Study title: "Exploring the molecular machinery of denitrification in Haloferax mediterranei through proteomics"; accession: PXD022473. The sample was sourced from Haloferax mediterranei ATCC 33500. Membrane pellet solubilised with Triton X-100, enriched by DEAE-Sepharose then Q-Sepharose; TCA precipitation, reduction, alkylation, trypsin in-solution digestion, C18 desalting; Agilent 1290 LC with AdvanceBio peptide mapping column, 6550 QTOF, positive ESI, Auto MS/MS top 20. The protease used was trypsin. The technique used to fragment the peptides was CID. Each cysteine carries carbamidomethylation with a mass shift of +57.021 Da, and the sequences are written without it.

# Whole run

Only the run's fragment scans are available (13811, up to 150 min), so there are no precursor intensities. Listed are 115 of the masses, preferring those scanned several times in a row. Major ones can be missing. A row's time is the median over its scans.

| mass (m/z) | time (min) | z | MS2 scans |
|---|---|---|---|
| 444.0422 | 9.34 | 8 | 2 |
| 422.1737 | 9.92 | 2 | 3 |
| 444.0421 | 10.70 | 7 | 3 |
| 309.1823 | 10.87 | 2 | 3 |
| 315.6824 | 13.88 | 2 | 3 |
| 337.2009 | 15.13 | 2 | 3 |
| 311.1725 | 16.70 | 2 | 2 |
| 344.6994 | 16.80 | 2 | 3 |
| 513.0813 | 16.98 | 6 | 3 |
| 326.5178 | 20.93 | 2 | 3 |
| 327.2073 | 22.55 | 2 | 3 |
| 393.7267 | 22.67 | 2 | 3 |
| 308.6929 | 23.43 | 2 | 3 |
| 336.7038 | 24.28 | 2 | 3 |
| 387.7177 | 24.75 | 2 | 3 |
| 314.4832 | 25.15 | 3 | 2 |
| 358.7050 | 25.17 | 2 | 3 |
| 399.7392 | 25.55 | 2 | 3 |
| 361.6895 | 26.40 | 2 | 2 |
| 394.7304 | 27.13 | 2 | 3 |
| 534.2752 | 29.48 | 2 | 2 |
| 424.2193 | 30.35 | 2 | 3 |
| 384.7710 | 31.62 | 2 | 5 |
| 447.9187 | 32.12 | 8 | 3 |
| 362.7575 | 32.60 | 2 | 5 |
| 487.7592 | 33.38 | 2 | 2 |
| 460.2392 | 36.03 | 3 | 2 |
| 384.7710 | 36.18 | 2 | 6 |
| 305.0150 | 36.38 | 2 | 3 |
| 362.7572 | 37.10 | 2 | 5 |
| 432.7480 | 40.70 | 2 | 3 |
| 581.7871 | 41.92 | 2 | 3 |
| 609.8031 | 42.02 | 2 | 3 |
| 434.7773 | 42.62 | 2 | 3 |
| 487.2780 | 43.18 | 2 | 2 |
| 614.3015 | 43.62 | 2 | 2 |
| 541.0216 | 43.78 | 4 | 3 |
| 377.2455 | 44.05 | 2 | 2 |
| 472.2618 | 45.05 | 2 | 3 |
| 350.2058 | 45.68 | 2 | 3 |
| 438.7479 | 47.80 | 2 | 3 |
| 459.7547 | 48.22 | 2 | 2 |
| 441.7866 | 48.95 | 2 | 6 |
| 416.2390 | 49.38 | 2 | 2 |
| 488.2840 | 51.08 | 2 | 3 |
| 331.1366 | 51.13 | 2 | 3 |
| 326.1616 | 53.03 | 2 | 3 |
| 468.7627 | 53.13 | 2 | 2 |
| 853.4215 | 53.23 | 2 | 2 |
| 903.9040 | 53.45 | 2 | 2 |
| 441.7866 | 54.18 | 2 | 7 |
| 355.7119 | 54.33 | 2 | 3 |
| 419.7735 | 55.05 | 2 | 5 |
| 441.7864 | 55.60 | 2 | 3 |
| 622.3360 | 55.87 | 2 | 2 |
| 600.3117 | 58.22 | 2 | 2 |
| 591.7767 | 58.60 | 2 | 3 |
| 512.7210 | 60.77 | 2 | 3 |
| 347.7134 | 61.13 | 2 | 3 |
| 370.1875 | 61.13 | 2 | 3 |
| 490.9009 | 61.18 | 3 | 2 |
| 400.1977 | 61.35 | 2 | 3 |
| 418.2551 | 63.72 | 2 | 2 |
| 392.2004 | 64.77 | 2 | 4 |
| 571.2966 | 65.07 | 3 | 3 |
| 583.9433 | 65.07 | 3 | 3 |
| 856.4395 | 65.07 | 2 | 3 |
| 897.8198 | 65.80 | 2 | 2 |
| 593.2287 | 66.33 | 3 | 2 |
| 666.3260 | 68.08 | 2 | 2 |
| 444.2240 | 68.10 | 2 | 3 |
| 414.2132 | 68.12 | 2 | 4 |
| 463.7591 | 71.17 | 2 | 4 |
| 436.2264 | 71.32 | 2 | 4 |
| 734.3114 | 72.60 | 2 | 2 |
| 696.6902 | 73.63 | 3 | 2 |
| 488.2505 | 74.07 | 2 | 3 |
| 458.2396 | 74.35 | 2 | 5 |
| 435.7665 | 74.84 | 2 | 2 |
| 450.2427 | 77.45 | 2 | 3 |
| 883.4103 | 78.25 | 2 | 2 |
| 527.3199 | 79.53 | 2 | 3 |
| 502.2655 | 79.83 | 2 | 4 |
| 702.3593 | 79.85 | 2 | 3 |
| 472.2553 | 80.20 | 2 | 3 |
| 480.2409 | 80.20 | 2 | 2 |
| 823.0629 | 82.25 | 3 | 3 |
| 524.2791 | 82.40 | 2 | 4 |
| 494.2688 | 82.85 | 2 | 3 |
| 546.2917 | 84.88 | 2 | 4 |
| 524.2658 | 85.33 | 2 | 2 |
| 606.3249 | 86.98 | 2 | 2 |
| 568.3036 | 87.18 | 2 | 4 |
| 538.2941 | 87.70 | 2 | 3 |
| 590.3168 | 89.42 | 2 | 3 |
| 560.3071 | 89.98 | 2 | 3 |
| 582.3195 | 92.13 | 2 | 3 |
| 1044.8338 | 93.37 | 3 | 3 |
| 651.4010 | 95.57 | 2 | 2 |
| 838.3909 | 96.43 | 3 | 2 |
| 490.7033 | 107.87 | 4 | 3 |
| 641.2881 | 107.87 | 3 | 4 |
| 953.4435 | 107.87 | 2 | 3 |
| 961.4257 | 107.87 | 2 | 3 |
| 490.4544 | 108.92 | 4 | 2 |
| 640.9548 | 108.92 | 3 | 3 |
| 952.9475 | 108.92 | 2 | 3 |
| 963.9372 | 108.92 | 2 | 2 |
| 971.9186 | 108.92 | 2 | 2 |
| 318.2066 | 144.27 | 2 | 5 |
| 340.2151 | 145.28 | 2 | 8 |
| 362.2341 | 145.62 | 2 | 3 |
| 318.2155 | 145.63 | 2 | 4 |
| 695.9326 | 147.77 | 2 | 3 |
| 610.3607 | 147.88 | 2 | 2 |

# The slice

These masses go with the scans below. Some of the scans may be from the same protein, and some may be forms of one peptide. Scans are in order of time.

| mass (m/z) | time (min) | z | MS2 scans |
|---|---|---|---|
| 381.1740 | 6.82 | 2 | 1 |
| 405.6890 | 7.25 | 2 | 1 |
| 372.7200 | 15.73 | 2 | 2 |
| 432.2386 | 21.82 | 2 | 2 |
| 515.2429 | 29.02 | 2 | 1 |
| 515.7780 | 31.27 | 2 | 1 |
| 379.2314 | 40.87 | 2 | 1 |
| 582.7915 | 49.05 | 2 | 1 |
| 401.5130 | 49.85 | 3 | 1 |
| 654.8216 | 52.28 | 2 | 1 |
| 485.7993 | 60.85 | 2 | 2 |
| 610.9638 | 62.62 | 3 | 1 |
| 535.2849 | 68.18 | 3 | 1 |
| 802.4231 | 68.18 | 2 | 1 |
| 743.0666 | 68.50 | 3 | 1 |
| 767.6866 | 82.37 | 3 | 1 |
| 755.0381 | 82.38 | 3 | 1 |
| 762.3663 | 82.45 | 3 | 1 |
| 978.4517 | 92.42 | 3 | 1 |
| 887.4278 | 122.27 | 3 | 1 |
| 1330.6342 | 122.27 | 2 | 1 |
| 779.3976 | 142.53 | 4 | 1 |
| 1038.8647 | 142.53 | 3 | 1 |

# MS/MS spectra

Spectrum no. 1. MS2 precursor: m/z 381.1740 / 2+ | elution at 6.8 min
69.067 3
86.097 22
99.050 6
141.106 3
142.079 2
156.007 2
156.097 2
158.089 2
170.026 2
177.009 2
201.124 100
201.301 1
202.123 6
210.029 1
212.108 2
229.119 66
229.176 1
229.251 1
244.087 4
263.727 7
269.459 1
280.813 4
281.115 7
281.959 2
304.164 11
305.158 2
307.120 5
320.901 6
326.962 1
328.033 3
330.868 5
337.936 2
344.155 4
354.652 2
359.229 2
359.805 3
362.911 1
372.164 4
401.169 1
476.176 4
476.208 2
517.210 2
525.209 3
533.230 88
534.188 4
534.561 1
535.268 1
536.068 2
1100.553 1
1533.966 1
Explained peaks:
L/I immonium	86.097
y1-NH3	158.089
a2	201.124
b2	229.119
y2	304.164
precursor-H2O^2	372.164
y4	476.208
y5	533.230
Top hit: DIGGDER (low)

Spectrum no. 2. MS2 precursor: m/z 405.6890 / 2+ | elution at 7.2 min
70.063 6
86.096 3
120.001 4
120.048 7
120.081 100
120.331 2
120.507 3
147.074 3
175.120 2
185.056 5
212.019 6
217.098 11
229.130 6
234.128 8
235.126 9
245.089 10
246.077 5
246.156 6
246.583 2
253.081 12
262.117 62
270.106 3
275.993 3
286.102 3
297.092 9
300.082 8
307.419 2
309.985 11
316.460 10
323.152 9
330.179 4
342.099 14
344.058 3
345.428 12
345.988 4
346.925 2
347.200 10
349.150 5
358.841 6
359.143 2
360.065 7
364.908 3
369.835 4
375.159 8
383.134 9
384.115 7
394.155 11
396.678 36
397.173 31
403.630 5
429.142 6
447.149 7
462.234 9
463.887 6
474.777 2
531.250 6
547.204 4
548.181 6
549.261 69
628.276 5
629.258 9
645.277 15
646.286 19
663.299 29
Explained peaks:
F immonium	120.081
y1	175.120
y2-NH3	229.130
a2	234.128
b2-NH3	245.089
y2	246.156
b2	262.117
y6-H2O^2	323.152
y3-NH3	330.179
y3	347.200
b3	349.150
precursor-H2O^2	396.678
precursor-NH3^2	397.173
b4-NH3	447.149
y4	462.234
y5-H2O	531.250
y5	549.261
y6-NH3	646.286
y6	663.299
Top hit: FNSDTAR (high)

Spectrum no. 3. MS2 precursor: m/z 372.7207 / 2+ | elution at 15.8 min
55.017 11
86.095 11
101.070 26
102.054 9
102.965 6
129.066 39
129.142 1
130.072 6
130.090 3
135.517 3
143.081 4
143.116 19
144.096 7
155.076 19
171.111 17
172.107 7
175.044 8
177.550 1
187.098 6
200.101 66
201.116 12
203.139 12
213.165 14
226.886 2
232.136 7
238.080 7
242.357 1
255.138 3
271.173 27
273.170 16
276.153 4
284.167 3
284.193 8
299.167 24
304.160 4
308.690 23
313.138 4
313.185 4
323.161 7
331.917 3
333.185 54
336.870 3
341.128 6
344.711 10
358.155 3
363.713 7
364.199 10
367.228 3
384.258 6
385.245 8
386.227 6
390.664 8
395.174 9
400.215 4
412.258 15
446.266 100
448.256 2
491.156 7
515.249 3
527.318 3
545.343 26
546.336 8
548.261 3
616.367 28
Explained peaks:
L/I immonium	86.095
a2	101.070
b2	129.066
internal AA	143.081
internal AV-CO	143.116
internal AV	171.111
a3	172.107
b3	200.101
y2	232.136
a4	271.173
y5^2	273.170
internal AVI	284.193
b4	299.167
y6^2	308.690
y3	333.185
precursor-H2O^2	363.713
precursor-NH3^2	364.199
a5	384.258
b5	412.258
y4	446.266
y5-H2O	527.318
y5	545.343
y6	616.367
Top hit: GAAVITGR (fairly high)

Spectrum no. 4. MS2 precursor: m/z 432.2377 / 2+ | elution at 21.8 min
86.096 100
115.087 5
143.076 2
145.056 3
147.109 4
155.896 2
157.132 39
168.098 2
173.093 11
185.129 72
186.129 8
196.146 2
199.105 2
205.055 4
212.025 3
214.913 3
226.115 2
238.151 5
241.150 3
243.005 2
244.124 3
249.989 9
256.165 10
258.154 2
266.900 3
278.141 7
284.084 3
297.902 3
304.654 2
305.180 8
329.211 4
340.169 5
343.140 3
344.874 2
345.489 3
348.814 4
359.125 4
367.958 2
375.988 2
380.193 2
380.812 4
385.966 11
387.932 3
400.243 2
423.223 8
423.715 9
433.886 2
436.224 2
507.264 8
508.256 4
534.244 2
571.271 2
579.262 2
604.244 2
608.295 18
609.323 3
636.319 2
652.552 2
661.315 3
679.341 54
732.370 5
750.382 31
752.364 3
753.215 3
Explained peaks:
L/I immonium	86.096
a2	157.132
internal AT	173.093
b2	185.129
b3-H2O	238.151
b3	256.165
y6^2	304.654
y3	305.180
precursor-H2O^2	423.223
precursor-NH3^2	423.715
y4	436.224
y5	507.264
y7	679.341
y8-H2O	732.370
y8	750.382
Top hit: IAATAMTGK (fairly high)

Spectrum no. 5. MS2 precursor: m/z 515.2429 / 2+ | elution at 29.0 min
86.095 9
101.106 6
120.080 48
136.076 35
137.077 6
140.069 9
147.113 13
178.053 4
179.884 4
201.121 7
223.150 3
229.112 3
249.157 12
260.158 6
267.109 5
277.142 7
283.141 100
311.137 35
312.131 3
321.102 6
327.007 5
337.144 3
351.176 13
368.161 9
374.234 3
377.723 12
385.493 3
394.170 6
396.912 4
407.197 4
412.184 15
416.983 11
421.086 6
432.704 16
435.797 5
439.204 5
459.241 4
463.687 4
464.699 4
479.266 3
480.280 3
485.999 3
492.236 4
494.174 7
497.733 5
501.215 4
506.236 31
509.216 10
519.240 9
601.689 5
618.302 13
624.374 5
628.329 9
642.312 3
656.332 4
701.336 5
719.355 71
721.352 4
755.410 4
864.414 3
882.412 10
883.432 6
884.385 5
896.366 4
Explained peaks:
K immonium	101.106
F immonium	120.080
Y immonium	136.076
y1	147.113
internal TV	201.121
a2	283.141
b2	311.137
y6-H2O^2	351.176
b3-H2O	394.170
b3	412.184
y7-H2O^2	432.704
precursor-H2O^2	506.236
y4	519.240
y5	618.302
y6-H2O	701.336
y6	719.355
y7-H2O	864.414
y7	882.412
Top hit: FYTVENEK (fairly high)

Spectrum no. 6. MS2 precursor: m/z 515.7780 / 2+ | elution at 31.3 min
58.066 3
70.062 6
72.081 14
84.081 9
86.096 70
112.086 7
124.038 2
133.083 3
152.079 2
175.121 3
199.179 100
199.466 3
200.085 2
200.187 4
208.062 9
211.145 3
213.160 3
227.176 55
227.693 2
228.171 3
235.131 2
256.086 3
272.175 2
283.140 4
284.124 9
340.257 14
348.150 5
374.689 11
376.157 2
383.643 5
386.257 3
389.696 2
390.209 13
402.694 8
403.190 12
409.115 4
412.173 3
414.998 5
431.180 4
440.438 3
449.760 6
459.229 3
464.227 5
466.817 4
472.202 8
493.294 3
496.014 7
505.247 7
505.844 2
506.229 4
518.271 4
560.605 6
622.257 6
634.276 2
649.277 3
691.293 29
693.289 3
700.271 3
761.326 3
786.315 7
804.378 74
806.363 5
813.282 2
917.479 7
Explained peaks:
L/I immonium	86.096
R-NH3 immonium	112.086
y1	175.121
a2	199.179
b2	227.176
b3	340.257
y3	390.209
y7^2	402.694
y8^2	459.229
y5	634.276
y6	691.293
y7	804.378
y8	917.479
Top hit: IILGEDSQR (high)

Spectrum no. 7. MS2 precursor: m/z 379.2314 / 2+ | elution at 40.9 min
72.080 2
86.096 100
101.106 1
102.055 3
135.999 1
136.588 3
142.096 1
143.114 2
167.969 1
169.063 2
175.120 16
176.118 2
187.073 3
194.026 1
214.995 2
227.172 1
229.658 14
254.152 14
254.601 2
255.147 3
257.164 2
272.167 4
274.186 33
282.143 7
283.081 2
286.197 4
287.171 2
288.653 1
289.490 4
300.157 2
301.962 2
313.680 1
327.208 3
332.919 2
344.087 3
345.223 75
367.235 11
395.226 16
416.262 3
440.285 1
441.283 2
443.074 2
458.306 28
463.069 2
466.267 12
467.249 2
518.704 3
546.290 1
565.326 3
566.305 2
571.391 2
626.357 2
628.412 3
Explained peaks:
V immonium	72.080
L/I immonium	86.096
a1	102.055
b2-H2O	169.063
y1	175.120
b2	187.073
y4^2	229.658
y2-NH3	257.164
y2	274.186
b3-H2O	282.143
y5^2	286.197
b3	300.157
y3	345.223
b4-H2O	395.226
y4-NH3	441.283
y4	458.306
b5-H2O	466.267
b6-H2O	565.326
y5	571.391
y6	628.412
Top hit: EGILAVR (high)

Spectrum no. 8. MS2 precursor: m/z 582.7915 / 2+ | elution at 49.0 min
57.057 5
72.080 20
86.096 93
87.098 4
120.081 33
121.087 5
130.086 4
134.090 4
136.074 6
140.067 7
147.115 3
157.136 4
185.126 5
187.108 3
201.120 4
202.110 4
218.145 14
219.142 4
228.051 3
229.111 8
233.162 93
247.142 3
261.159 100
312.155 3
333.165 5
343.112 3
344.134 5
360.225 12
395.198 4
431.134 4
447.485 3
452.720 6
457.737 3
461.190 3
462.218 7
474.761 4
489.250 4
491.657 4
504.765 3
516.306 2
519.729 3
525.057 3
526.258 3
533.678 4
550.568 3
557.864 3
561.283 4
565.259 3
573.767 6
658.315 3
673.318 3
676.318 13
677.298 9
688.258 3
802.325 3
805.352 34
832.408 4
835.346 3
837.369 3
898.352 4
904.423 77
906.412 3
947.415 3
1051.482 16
Explained peaks:
V immonium	72.080
L/I immonium	86.096
F immonium	120.081
y1-NH3	130.086
y1	147.115
y2-NH3	201.120
a2	233.162
internal FV	247.142
b2	261.159
b3	360.225
y8^2	452.720
y4	462.218
y9^2	526.258
y5	561.283
y6-H2O	658.315
y6	676.318
y7	805.352
b7	832.408
y8	904.423
y9	1051.482
Top hit: IFVEDVEDAK (high)

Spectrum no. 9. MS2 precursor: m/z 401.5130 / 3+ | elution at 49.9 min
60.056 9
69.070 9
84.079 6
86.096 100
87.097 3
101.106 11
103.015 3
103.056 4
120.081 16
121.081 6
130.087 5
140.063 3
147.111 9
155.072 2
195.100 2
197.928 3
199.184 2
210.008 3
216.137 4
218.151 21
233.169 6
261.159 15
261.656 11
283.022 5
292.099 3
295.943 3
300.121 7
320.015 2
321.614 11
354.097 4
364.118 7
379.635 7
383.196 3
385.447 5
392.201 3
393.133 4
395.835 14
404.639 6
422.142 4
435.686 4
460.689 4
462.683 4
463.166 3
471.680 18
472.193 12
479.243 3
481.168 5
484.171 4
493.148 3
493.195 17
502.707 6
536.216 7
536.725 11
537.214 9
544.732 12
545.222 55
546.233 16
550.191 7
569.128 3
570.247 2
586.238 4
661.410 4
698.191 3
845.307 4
Against scan 8, this peptide measures about 37.95 Da heavier. The peaks in common include that scan's b2 and y1. Moved by the same mass, divided by the ion's charge: scan 8's y9^2 to 545.222.
Explained peaks:
L/I immonium	86.096
K immonium	101.106
F immonium	120.081
y1-NH3	130.087
y1	147.111
y2	218.151
b2	261.159
internal E[+37.9469]D	283.022
y5^2	300.121
precursor-NH3^3	395.835
y8-H2O^2	462.683
y9-H2O^2	536.216
y9^2	545.222
Top hit: IFVEDVEDAK and a calcium ion in place of two protons (+37.947 Da), position not fixed by the fragments (fairly high)

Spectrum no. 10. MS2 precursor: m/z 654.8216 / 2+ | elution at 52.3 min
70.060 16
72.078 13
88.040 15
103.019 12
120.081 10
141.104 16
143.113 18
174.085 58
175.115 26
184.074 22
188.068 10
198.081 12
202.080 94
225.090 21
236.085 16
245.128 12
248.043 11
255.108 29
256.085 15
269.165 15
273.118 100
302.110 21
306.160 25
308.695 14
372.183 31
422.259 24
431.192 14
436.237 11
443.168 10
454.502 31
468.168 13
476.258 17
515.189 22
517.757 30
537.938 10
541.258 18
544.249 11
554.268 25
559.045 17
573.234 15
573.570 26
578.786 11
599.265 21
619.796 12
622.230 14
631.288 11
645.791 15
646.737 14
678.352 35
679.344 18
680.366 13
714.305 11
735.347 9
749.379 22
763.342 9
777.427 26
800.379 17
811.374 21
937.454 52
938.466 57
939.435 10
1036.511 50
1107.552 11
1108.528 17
Explained peaks:
V immonium	72.078
a2	174.085
y1	175.115
b2-H2O	184.074
b2	202.080
a3	245.128
b3-H2O	255.108
b3-NH3	256.085
b3	273.118
y2	306.160
b4	372.183
y4	476.258
b5-NH3	515.189
b6	631.288
y6	678.352
b7-H2O	714.305
y7	777.427
y8	937.454
y9	1036.511
y10	1107.552
Top hit: NSAVCVTTGLMR (high)

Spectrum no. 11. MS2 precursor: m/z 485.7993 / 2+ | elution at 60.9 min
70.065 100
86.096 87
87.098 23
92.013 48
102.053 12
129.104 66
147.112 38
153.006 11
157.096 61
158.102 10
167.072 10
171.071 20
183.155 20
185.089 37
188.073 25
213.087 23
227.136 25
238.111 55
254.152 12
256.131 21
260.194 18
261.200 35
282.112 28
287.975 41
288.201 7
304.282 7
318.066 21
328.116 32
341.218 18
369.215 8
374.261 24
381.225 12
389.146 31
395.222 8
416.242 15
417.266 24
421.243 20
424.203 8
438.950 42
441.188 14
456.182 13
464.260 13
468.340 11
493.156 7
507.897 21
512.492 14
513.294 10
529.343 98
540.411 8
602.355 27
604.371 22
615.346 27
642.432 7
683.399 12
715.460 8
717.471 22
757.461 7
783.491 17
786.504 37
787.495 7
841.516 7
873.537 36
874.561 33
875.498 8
Explained peaks:
P immonium	70.065
L/I immonium	86.096
y1	147.112
a2	157.096
b2	185.089
b3	256.131
y2	260.194
a4	341.218
b4	369.215
y7	715.460
y8	786.504
y9	873.537
Top hit: PSALASALLK (high)

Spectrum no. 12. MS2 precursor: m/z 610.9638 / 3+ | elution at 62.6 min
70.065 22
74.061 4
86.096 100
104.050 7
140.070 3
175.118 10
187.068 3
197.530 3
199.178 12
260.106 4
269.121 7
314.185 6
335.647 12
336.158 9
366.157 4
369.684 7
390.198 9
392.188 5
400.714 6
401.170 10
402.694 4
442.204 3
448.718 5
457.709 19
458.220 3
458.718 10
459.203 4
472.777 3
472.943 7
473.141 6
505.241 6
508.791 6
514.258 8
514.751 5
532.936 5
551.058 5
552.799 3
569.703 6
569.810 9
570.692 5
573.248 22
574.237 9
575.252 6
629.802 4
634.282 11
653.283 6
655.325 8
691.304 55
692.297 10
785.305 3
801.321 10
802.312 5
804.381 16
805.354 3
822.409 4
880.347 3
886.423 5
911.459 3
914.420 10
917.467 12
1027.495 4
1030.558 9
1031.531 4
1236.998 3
Relative to scan 6, the neutral mass is about 800.33 Da heavier. The peaks in common include scan 6's y1, y5, y6, y7, y7^2 and y8. Shifted by that mass: scan 6's b2 to 1027.495 (b9 here).
Explained peaks:
P immonium	70.065
L/I immonium	86.096
M immonium	104.050
y1	175.118
b2	260.106
y7^2	402.694
internal QQGQ	442.204
y4	505.241
b5	573.248
y5	634.282
b6-NH3	653.283
y6	691.304
y7	804.381
a8	886.423
b8	914.420
y8	917.467
b9	1027.495
y9	1030.558
Top hit: MQQGQPMIILGEDSQR (high)

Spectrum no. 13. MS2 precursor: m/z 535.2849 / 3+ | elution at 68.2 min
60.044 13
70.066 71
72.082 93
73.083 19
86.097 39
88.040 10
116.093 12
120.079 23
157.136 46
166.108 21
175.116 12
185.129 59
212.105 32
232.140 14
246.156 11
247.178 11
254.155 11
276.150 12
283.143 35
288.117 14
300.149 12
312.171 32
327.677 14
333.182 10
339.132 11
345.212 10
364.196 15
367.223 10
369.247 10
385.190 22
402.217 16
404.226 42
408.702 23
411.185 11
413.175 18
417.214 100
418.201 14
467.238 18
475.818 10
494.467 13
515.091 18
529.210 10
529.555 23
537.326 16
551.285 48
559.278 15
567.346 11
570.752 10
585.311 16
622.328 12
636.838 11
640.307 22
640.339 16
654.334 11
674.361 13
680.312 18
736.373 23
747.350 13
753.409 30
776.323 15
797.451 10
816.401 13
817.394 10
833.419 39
Explained peaks:
S immonium	60.044
P immonium	70.066
V immonium	72.082
L/I immonium	86.097
D immonium	88.040
F immonium	120.079
a2	157.136
y1	175.116
b2	185.129
y2	232.140
y5^2	276.150
internal ADT	288.117
y3	333.182
b4	369.247
y4	404.226
y8-NH3^2	408.702
y8^2	417.214
y5	551.285
b6	585.311
y6	622.328
b7-H2O	654.334
y7	736.373
b8-H2O	753.409
y8-NH3	816.401
y8	833.419
Top hit: IAIADTSVPNAFATGR (high)

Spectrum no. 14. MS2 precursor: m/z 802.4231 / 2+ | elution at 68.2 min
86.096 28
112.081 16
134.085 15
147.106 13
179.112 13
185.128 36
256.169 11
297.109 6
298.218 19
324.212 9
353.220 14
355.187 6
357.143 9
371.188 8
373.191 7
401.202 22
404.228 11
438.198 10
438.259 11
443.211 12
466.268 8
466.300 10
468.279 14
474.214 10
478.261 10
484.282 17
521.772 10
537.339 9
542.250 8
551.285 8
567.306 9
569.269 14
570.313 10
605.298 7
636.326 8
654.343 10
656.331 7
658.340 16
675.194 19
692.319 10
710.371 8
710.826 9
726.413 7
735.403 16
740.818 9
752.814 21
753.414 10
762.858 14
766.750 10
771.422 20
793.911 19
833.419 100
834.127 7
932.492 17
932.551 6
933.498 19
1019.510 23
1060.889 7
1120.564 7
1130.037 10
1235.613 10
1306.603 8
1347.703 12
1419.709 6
Same neutral mass as scan 13, in a different charge state and at about the same time. The peaks in common include scan 13's b2, y4, y5 and y8.
Explained peaks:
L/I immonium	86.096
b2	185.128
b3	298.218
internal IADT	401.202
y4	404.228
b5-H2O	466.268
b5	484.282
y5	551.285
b6-H2O	567.306
y6-NH3	605.298
b7-H2O	654.343
y14^2	710.371
b8-H2O	753.414
b8	771.422
precursor-NH3^2	793.911
y8	833.419
y9	932.492
y9 M+1	933.498
y10	1019.510
y11	1120.564
y12	1235.613
y14	1419.709
Top hit: IAIADTSVPNAFATGR (high)

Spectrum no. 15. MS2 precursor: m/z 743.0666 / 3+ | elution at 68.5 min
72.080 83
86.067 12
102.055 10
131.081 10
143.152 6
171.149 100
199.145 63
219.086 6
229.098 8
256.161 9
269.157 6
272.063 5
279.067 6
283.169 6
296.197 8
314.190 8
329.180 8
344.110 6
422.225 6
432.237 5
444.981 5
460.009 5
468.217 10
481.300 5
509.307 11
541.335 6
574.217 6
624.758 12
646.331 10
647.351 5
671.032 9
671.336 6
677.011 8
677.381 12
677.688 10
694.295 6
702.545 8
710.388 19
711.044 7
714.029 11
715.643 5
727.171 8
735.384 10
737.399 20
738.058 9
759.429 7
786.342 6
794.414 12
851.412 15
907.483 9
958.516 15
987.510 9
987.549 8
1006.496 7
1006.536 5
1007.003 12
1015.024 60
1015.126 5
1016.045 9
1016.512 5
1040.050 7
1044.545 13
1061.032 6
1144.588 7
Explained peaks:
V immonium	72.080
E immonium	102.055
a2	171.149
b2	199.145
b3	256.161
internal TIN	329.180
b6-H2O	509.307
precursor-NH3^3	737.399
y6	759.429
y16^2	907.483
y19-NH3^2	1006.536
y19^2	1015.024
y9	1044.545
Top hit: VVGGTINNSELVEGVIVDKER (low)

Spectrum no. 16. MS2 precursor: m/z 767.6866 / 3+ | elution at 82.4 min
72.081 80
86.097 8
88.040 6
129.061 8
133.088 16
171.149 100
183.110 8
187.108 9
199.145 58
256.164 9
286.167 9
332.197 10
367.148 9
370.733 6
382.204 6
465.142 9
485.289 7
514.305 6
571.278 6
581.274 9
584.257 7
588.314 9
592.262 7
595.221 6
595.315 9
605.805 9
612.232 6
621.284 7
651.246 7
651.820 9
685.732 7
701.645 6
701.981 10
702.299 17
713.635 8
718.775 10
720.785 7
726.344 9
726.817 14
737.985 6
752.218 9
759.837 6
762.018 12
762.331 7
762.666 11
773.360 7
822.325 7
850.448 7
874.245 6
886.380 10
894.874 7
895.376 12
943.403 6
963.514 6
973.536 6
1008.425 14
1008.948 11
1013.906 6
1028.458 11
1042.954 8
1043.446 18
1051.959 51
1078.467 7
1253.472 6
Explained peaks: no assignments
Top hit: no peptide assigned

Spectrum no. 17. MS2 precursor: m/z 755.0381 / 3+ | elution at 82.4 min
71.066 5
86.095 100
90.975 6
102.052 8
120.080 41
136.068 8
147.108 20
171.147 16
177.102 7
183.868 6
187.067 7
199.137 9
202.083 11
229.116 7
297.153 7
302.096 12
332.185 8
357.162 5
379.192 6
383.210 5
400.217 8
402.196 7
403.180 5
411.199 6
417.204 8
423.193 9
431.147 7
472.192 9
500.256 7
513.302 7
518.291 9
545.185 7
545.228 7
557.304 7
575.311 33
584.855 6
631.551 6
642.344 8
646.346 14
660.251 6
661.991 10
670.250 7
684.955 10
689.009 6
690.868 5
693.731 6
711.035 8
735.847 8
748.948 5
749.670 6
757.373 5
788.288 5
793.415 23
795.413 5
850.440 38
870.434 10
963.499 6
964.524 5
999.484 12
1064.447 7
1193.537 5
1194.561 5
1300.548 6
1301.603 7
Explained peaks:
L/I immonium	86.095
F immonium	120.080
a2	171.147
internal SN	202.083
internal DI	229.116
internal ADD	302.096
b4	400.217
y9-NH3^2	417.204
b5	513.302
y5	518.291
y6-H2O	557.304
y6	575.311
b6	642.344
y7	646.346
b7	757.373
y8	793.415
y9	850.440
b9	999.484
Top hit: VVSNLEDIEADDLGFAGSVGQK (fairly high)

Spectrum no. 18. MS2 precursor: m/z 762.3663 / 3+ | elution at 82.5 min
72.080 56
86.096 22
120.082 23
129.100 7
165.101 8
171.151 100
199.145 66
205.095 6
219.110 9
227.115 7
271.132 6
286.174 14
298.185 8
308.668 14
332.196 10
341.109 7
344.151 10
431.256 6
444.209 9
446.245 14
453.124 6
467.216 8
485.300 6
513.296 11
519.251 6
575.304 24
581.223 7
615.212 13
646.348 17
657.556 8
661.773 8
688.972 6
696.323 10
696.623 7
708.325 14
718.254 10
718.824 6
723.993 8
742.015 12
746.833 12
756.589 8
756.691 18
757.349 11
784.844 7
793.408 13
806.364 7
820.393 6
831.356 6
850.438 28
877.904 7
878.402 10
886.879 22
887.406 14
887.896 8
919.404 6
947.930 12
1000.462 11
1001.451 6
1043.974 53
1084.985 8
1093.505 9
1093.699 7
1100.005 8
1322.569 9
Compared with scan 17, this peptide measures about 21.98 Da heavier. The peaks in common include that scan's b5, y6, y7, y8 and y9.
Explained peaks:
V immonium	72.080
L/I immonium	86.096
F immonium	120.082
y1-H2O	129.100
a2	171.151
b2	199.145
internal GF	205.095
internal FA	219.110
b3	286.174
y3	332.196
y4	431.256
internal SNLE	444.209
b5	513.296
y6	575.304
y7	646.348
y20^3	696.323
y14^2	708.325
precursor-NH3^3	756.691
y8	793.408
y9	850.438
y17-H2O^2	877.904
y17-NH3^2	878.402
y17^2	886.879
y19^2	1000.462
y20^2	1043.974
y21-NH3^2	1084.985
y21^2	1093.505
b12	1322.569
Top hit: VVSNLEDIEADDLGFAGSVGQK plus a sodium ion in place of a proton (+21.982 Da), site not determined (fairly high)

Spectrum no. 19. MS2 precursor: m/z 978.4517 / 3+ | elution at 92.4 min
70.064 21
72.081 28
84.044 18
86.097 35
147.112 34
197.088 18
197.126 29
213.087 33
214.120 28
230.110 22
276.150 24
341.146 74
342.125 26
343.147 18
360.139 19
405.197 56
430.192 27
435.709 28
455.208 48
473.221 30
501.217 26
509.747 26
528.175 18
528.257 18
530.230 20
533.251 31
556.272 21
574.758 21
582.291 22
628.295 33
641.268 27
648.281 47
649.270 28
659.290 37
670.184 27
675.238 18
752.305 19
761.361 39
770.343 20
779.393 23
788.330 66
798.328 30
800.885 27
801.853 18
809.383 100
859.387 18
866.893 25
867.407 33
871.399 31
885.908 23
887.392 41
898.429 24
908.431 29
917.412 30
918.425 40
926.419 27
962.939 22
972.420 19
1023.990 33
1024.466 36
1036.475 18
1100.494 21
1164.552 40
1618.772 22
Explained peaks:
P immonium	70.064
V immonium	72.081
E-H2O immonium	84.044
L/I immonium	86.097
y1	147.112
b2-H2O	213.087
y2	276.150
internal PDQ	341.146
b3-H2O	342.125
b3	360.139
y3	405.197
internal NVTD	430.192
b4-H2O	455.208
b4	473.221
y8-H2O^2	509.747
y4	533.251
b6-H2O	641.268
y5	648.281
b6	659.290
y6	761.361
b7	788.330
y13-NH3^2	800.885
y13^2	809.383
y14^2	866.893
b8	887.392
y7	908.431
y15^2	917.412
y17^2	1023.990
y8	1036.475
b10	1100.494
y9	1164.552
Top hit: ETEIDAEVNVTDPDQLQQFLDQEEK (high)

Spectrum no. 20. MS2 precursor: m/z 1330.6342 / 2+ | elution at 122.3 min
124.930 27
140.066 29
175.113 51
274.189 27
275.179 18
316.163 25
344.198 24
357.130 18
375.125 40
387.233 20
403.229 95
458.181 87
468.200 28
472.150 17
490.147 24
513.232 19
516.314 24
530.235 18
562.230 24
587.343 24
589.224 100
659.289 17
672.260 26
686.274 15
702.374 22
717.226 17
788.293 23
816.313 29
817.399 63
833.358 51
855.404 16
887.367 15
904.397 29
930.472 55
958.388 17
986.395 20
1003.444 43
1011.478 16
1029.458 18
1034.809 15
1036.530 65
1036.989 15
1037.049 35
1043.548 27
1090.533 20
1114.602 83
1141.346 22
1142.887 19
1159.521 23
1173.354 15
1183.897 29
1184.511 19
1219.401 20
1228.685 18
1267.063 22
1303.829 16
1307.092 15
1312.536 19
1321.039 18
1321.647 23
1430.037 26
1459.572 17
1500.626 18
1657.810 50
Explained peaks:
y2	274.189
internal PFA	316.163
y3	403.229
b4	458.181
y4	516.314
y5	587.343
b5	589.224
b6	686.274
y6	702.374
b7-NH3	816.313
y7	817.399
b7	833.358
b8-NH3	887.367
b8	904.397
y8	930.472
b9	1003.444
y19^2	1036.530
y9	1043.548
y10	1114.602
precursor-H2O^2	1321.647
y15	1657.810
Top hit: VDENMPFAVEDADIAILDDALEVR (high)

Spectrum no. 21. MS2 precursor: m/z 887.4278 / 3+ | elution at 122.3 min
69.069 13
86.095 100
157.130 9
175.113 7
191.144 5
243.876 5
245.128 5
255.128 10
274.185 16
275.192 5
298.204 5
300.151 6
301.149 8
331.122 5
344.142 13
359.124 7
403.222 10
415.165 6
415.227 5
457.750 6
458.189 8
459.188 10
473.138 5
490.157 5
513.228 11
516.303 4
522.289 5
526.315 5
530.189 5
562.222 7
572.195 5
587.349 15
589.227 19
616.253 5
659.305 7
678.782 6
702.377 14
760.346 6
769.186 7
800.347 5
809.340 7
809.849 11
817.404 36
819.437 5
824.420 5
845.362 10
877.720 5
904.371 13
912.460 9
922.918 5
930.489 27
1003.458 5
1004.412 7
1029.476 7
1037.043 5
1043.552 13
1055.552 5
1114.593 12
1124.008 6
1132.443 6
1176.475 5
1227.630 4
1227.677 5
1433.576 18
The same neutral mass as scan 20, in a different charge state and at about the same time. Recurring here: scan 20's y3, y4, y5, y6, y7, y8, y9 and y10.
Explained peaks:
L/I immonium	86.095
internal PF	245.128
y2	274.185
internal AVE	300.151
b3	344.142
y3	403.222
b4	458.189
internal DENM	490.157
y4	516.303
y9^2	522.289
b5-NH3	572.195
y5	587.349
b5	589.227
y6	702.377
y7	817.404
b8	904.371
y8-H2O	912.460
y8	930.489
b9	1003.458
y9	1043.552
y10	1114.593
y11	1227.677
b13	1433.576
Top hit: VDENMPFAVEDADIAILDDALEVR (high)

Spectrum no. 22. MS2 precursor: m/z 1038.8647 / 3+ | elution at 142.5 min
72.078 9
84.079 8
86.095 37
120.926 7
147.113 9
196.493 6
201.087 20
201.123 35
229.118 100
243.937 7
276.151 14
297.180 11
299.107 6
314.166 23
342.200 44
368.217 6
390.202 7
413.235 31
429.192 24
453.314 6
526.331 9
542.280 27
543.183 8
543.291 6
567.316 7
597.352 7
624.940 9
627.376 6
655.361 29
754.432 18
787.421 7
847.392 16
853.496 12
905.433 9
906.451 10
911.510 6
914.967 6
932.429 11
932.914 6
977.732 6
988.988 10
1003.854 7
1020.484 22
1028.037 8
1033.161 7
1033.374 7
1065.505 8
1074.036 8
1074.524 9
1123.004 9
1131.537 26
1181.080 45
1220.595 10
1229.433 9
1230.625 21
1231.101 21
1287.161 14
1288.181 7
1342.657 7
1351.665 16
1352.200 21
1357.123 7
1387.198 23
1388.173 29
Explained peaks:
V immonium	72.078
K-NH3 immonium	84.079
L/I immonium	86.095
y1	147.113
internal AE	201.087
a2	201.123
b2	229.118
y2	276.151
b3	342.200
b4	413.235
b5	542.280
b6	655.361
b7	754.432
y15^2	847.392
b8	853.496
y17^2	932.429
y18^2	988.988
y9	1020.484
y20-NH3^2	1065.505
y20^2	1074.036
y21^2	1131.537
y22^2	1181.080
y11	1220.595
y23^2	1230.625
y24^2	1287.161
y25-H2O^2	1342.657
y25^2	1351.665
y26^2	1387.198
Top hit: DLLAELVVDAVLAVKDDDSIDTDNVSIEK (high)

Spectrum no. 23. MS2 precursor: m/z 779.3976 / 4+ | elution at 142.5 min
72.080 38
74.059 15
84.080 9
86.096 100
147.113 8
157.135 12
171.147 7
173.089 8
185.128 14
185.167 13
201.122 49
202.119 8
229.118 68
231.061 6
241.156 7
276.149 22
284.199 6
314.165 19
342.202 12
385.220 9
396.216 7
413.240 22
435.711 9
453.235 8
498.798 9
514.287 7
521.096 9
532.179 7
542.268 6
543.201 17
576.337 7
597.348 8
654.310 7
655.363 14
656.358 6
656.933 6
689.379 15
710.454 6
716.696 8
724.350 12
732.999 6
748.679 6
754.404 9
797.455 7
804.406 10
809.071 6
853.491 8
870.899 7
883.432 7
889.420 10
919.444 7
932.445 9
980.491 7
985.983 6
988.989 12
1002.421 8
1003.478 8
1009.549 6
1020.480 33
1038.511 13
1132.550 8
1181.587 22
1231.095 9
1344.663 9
The same neutral mass as scan 22, in a different charge state and at about the same time. Recurring here: that scan's b3, b4, b6, b8, y1, y9, y17^2 and y18^2.
Explained peaks:
V immonium	72.080
y1^2	74.059
K-NH3 immonium	84.080
L/I immonium	86.096
y1	147.113
internal LA	185.128
a2	201.122
b2	229.118
internal DD	231.061
b3	342.202
b4	413.240
y8^2	453.235
b6	655.363
y6	689.379
y7	804.406
b8	853.491
y17^2	932.445
y18-NH3^2	980.491
y18^2	988.989
y9-NH3	1003.478
y9	1020.480
y19^2	1038.511
Top hit: DLLAELVVDAVLAVKDDDSIDTDNVSIEK (fairly high)

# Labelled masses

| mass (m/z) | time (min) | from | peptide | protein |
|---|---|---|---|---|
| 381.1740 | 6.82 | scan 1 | DIGGDER (uncertain) | thsA, if the peptide is right |
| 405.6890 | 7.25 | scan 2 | FNSDTAR | ssf |
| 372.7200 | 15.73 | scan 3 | GAAVITGR | htpX1 |
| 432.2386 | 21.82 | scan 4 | IAATAMTGK | thsA |
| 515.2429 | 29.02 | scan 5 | FYTVENEK | ssf |
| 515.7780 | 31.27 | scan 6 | IILGEDSQR | thsA |
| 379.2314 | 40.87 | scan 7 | EGILAVR | thsA |
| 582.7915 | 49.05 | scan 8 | IFVEDVEDAK | thsA |
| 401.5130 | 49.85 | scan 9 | IFVEDVEDAK and a calcium ion in place of two protons (+37.947 Da), position not fixed by the fragments | thsA |
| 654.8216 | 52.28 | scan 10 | NSAVCVTTGLMR | htpX1 |
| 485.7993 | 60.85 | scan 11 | PSALASALLK | htpX1 |
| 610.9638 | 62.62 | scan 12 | MQQGQPMIILGEDSQR | thsA |
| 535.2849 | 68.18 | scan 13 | IAIADTSVPNAFATGR | htpX1 |
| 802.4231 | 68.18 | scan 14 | IAIADTSVPNAFATGR | htpX1 |
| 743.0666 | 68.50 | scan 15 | VVGGTINNSELVEGVIVDKER (uncertain) | thsA, if the peptide is right |
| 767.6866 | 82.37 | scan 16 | no label | - |
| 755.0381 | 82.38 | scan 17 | VVSNLEDIEADDLGFAGSVGQK | thsA |
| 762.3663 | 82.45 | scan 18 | VVSNLEDIEADDLGFAGSVGQK, carrying a sodium ion in place of a proton (+21.982 Da) at an undetermined site | thsA |
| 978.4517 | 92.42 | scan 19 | ETEIDAEVNVTDPDQLQQFLDQEEK | thsA |
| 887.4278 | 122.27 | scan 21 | VDENMPFAVEDADIAILDDALEVR | thsA |
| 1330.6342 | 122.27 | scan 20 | VDENMPFAVEDADIAILDDALEVR | thsA |
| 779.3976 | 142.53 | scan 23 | DLLAELVVDAVLAVKDDDSIDTDNVSIEK | thsA |
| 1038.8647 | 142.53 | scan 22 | DLLAELVVDAVLAVKDDDSIDTDNVSIEK | thsA |

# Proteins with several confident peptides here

- Scans 2 and 5: 2 peptides of Cation acetate symporter (ssf, I3R9Q7). These scans cover residues 130-136 and 274-281 of its 549 residues.
- Scans 3, 10, 11, 13 and 14: 4 peptides of Protease HtpX homolog (htpX1, I3R0U4). These scans cover residues 98-113, 117-128 and 217-234 of its 293 residues.
- Scans 4, 6, 7, 8, 9, 12, 17, 18, 19, 20, 21, 22 and 23: 9 peptides of Thermosome, alpha subunit (thsA, I3R0X3). These scans cover residues 5-20, 159-167, 174-202, 224-272, 306-312, 330-351 and 359-368 of its 560 residues. Scans 1 and 15 may belong here too.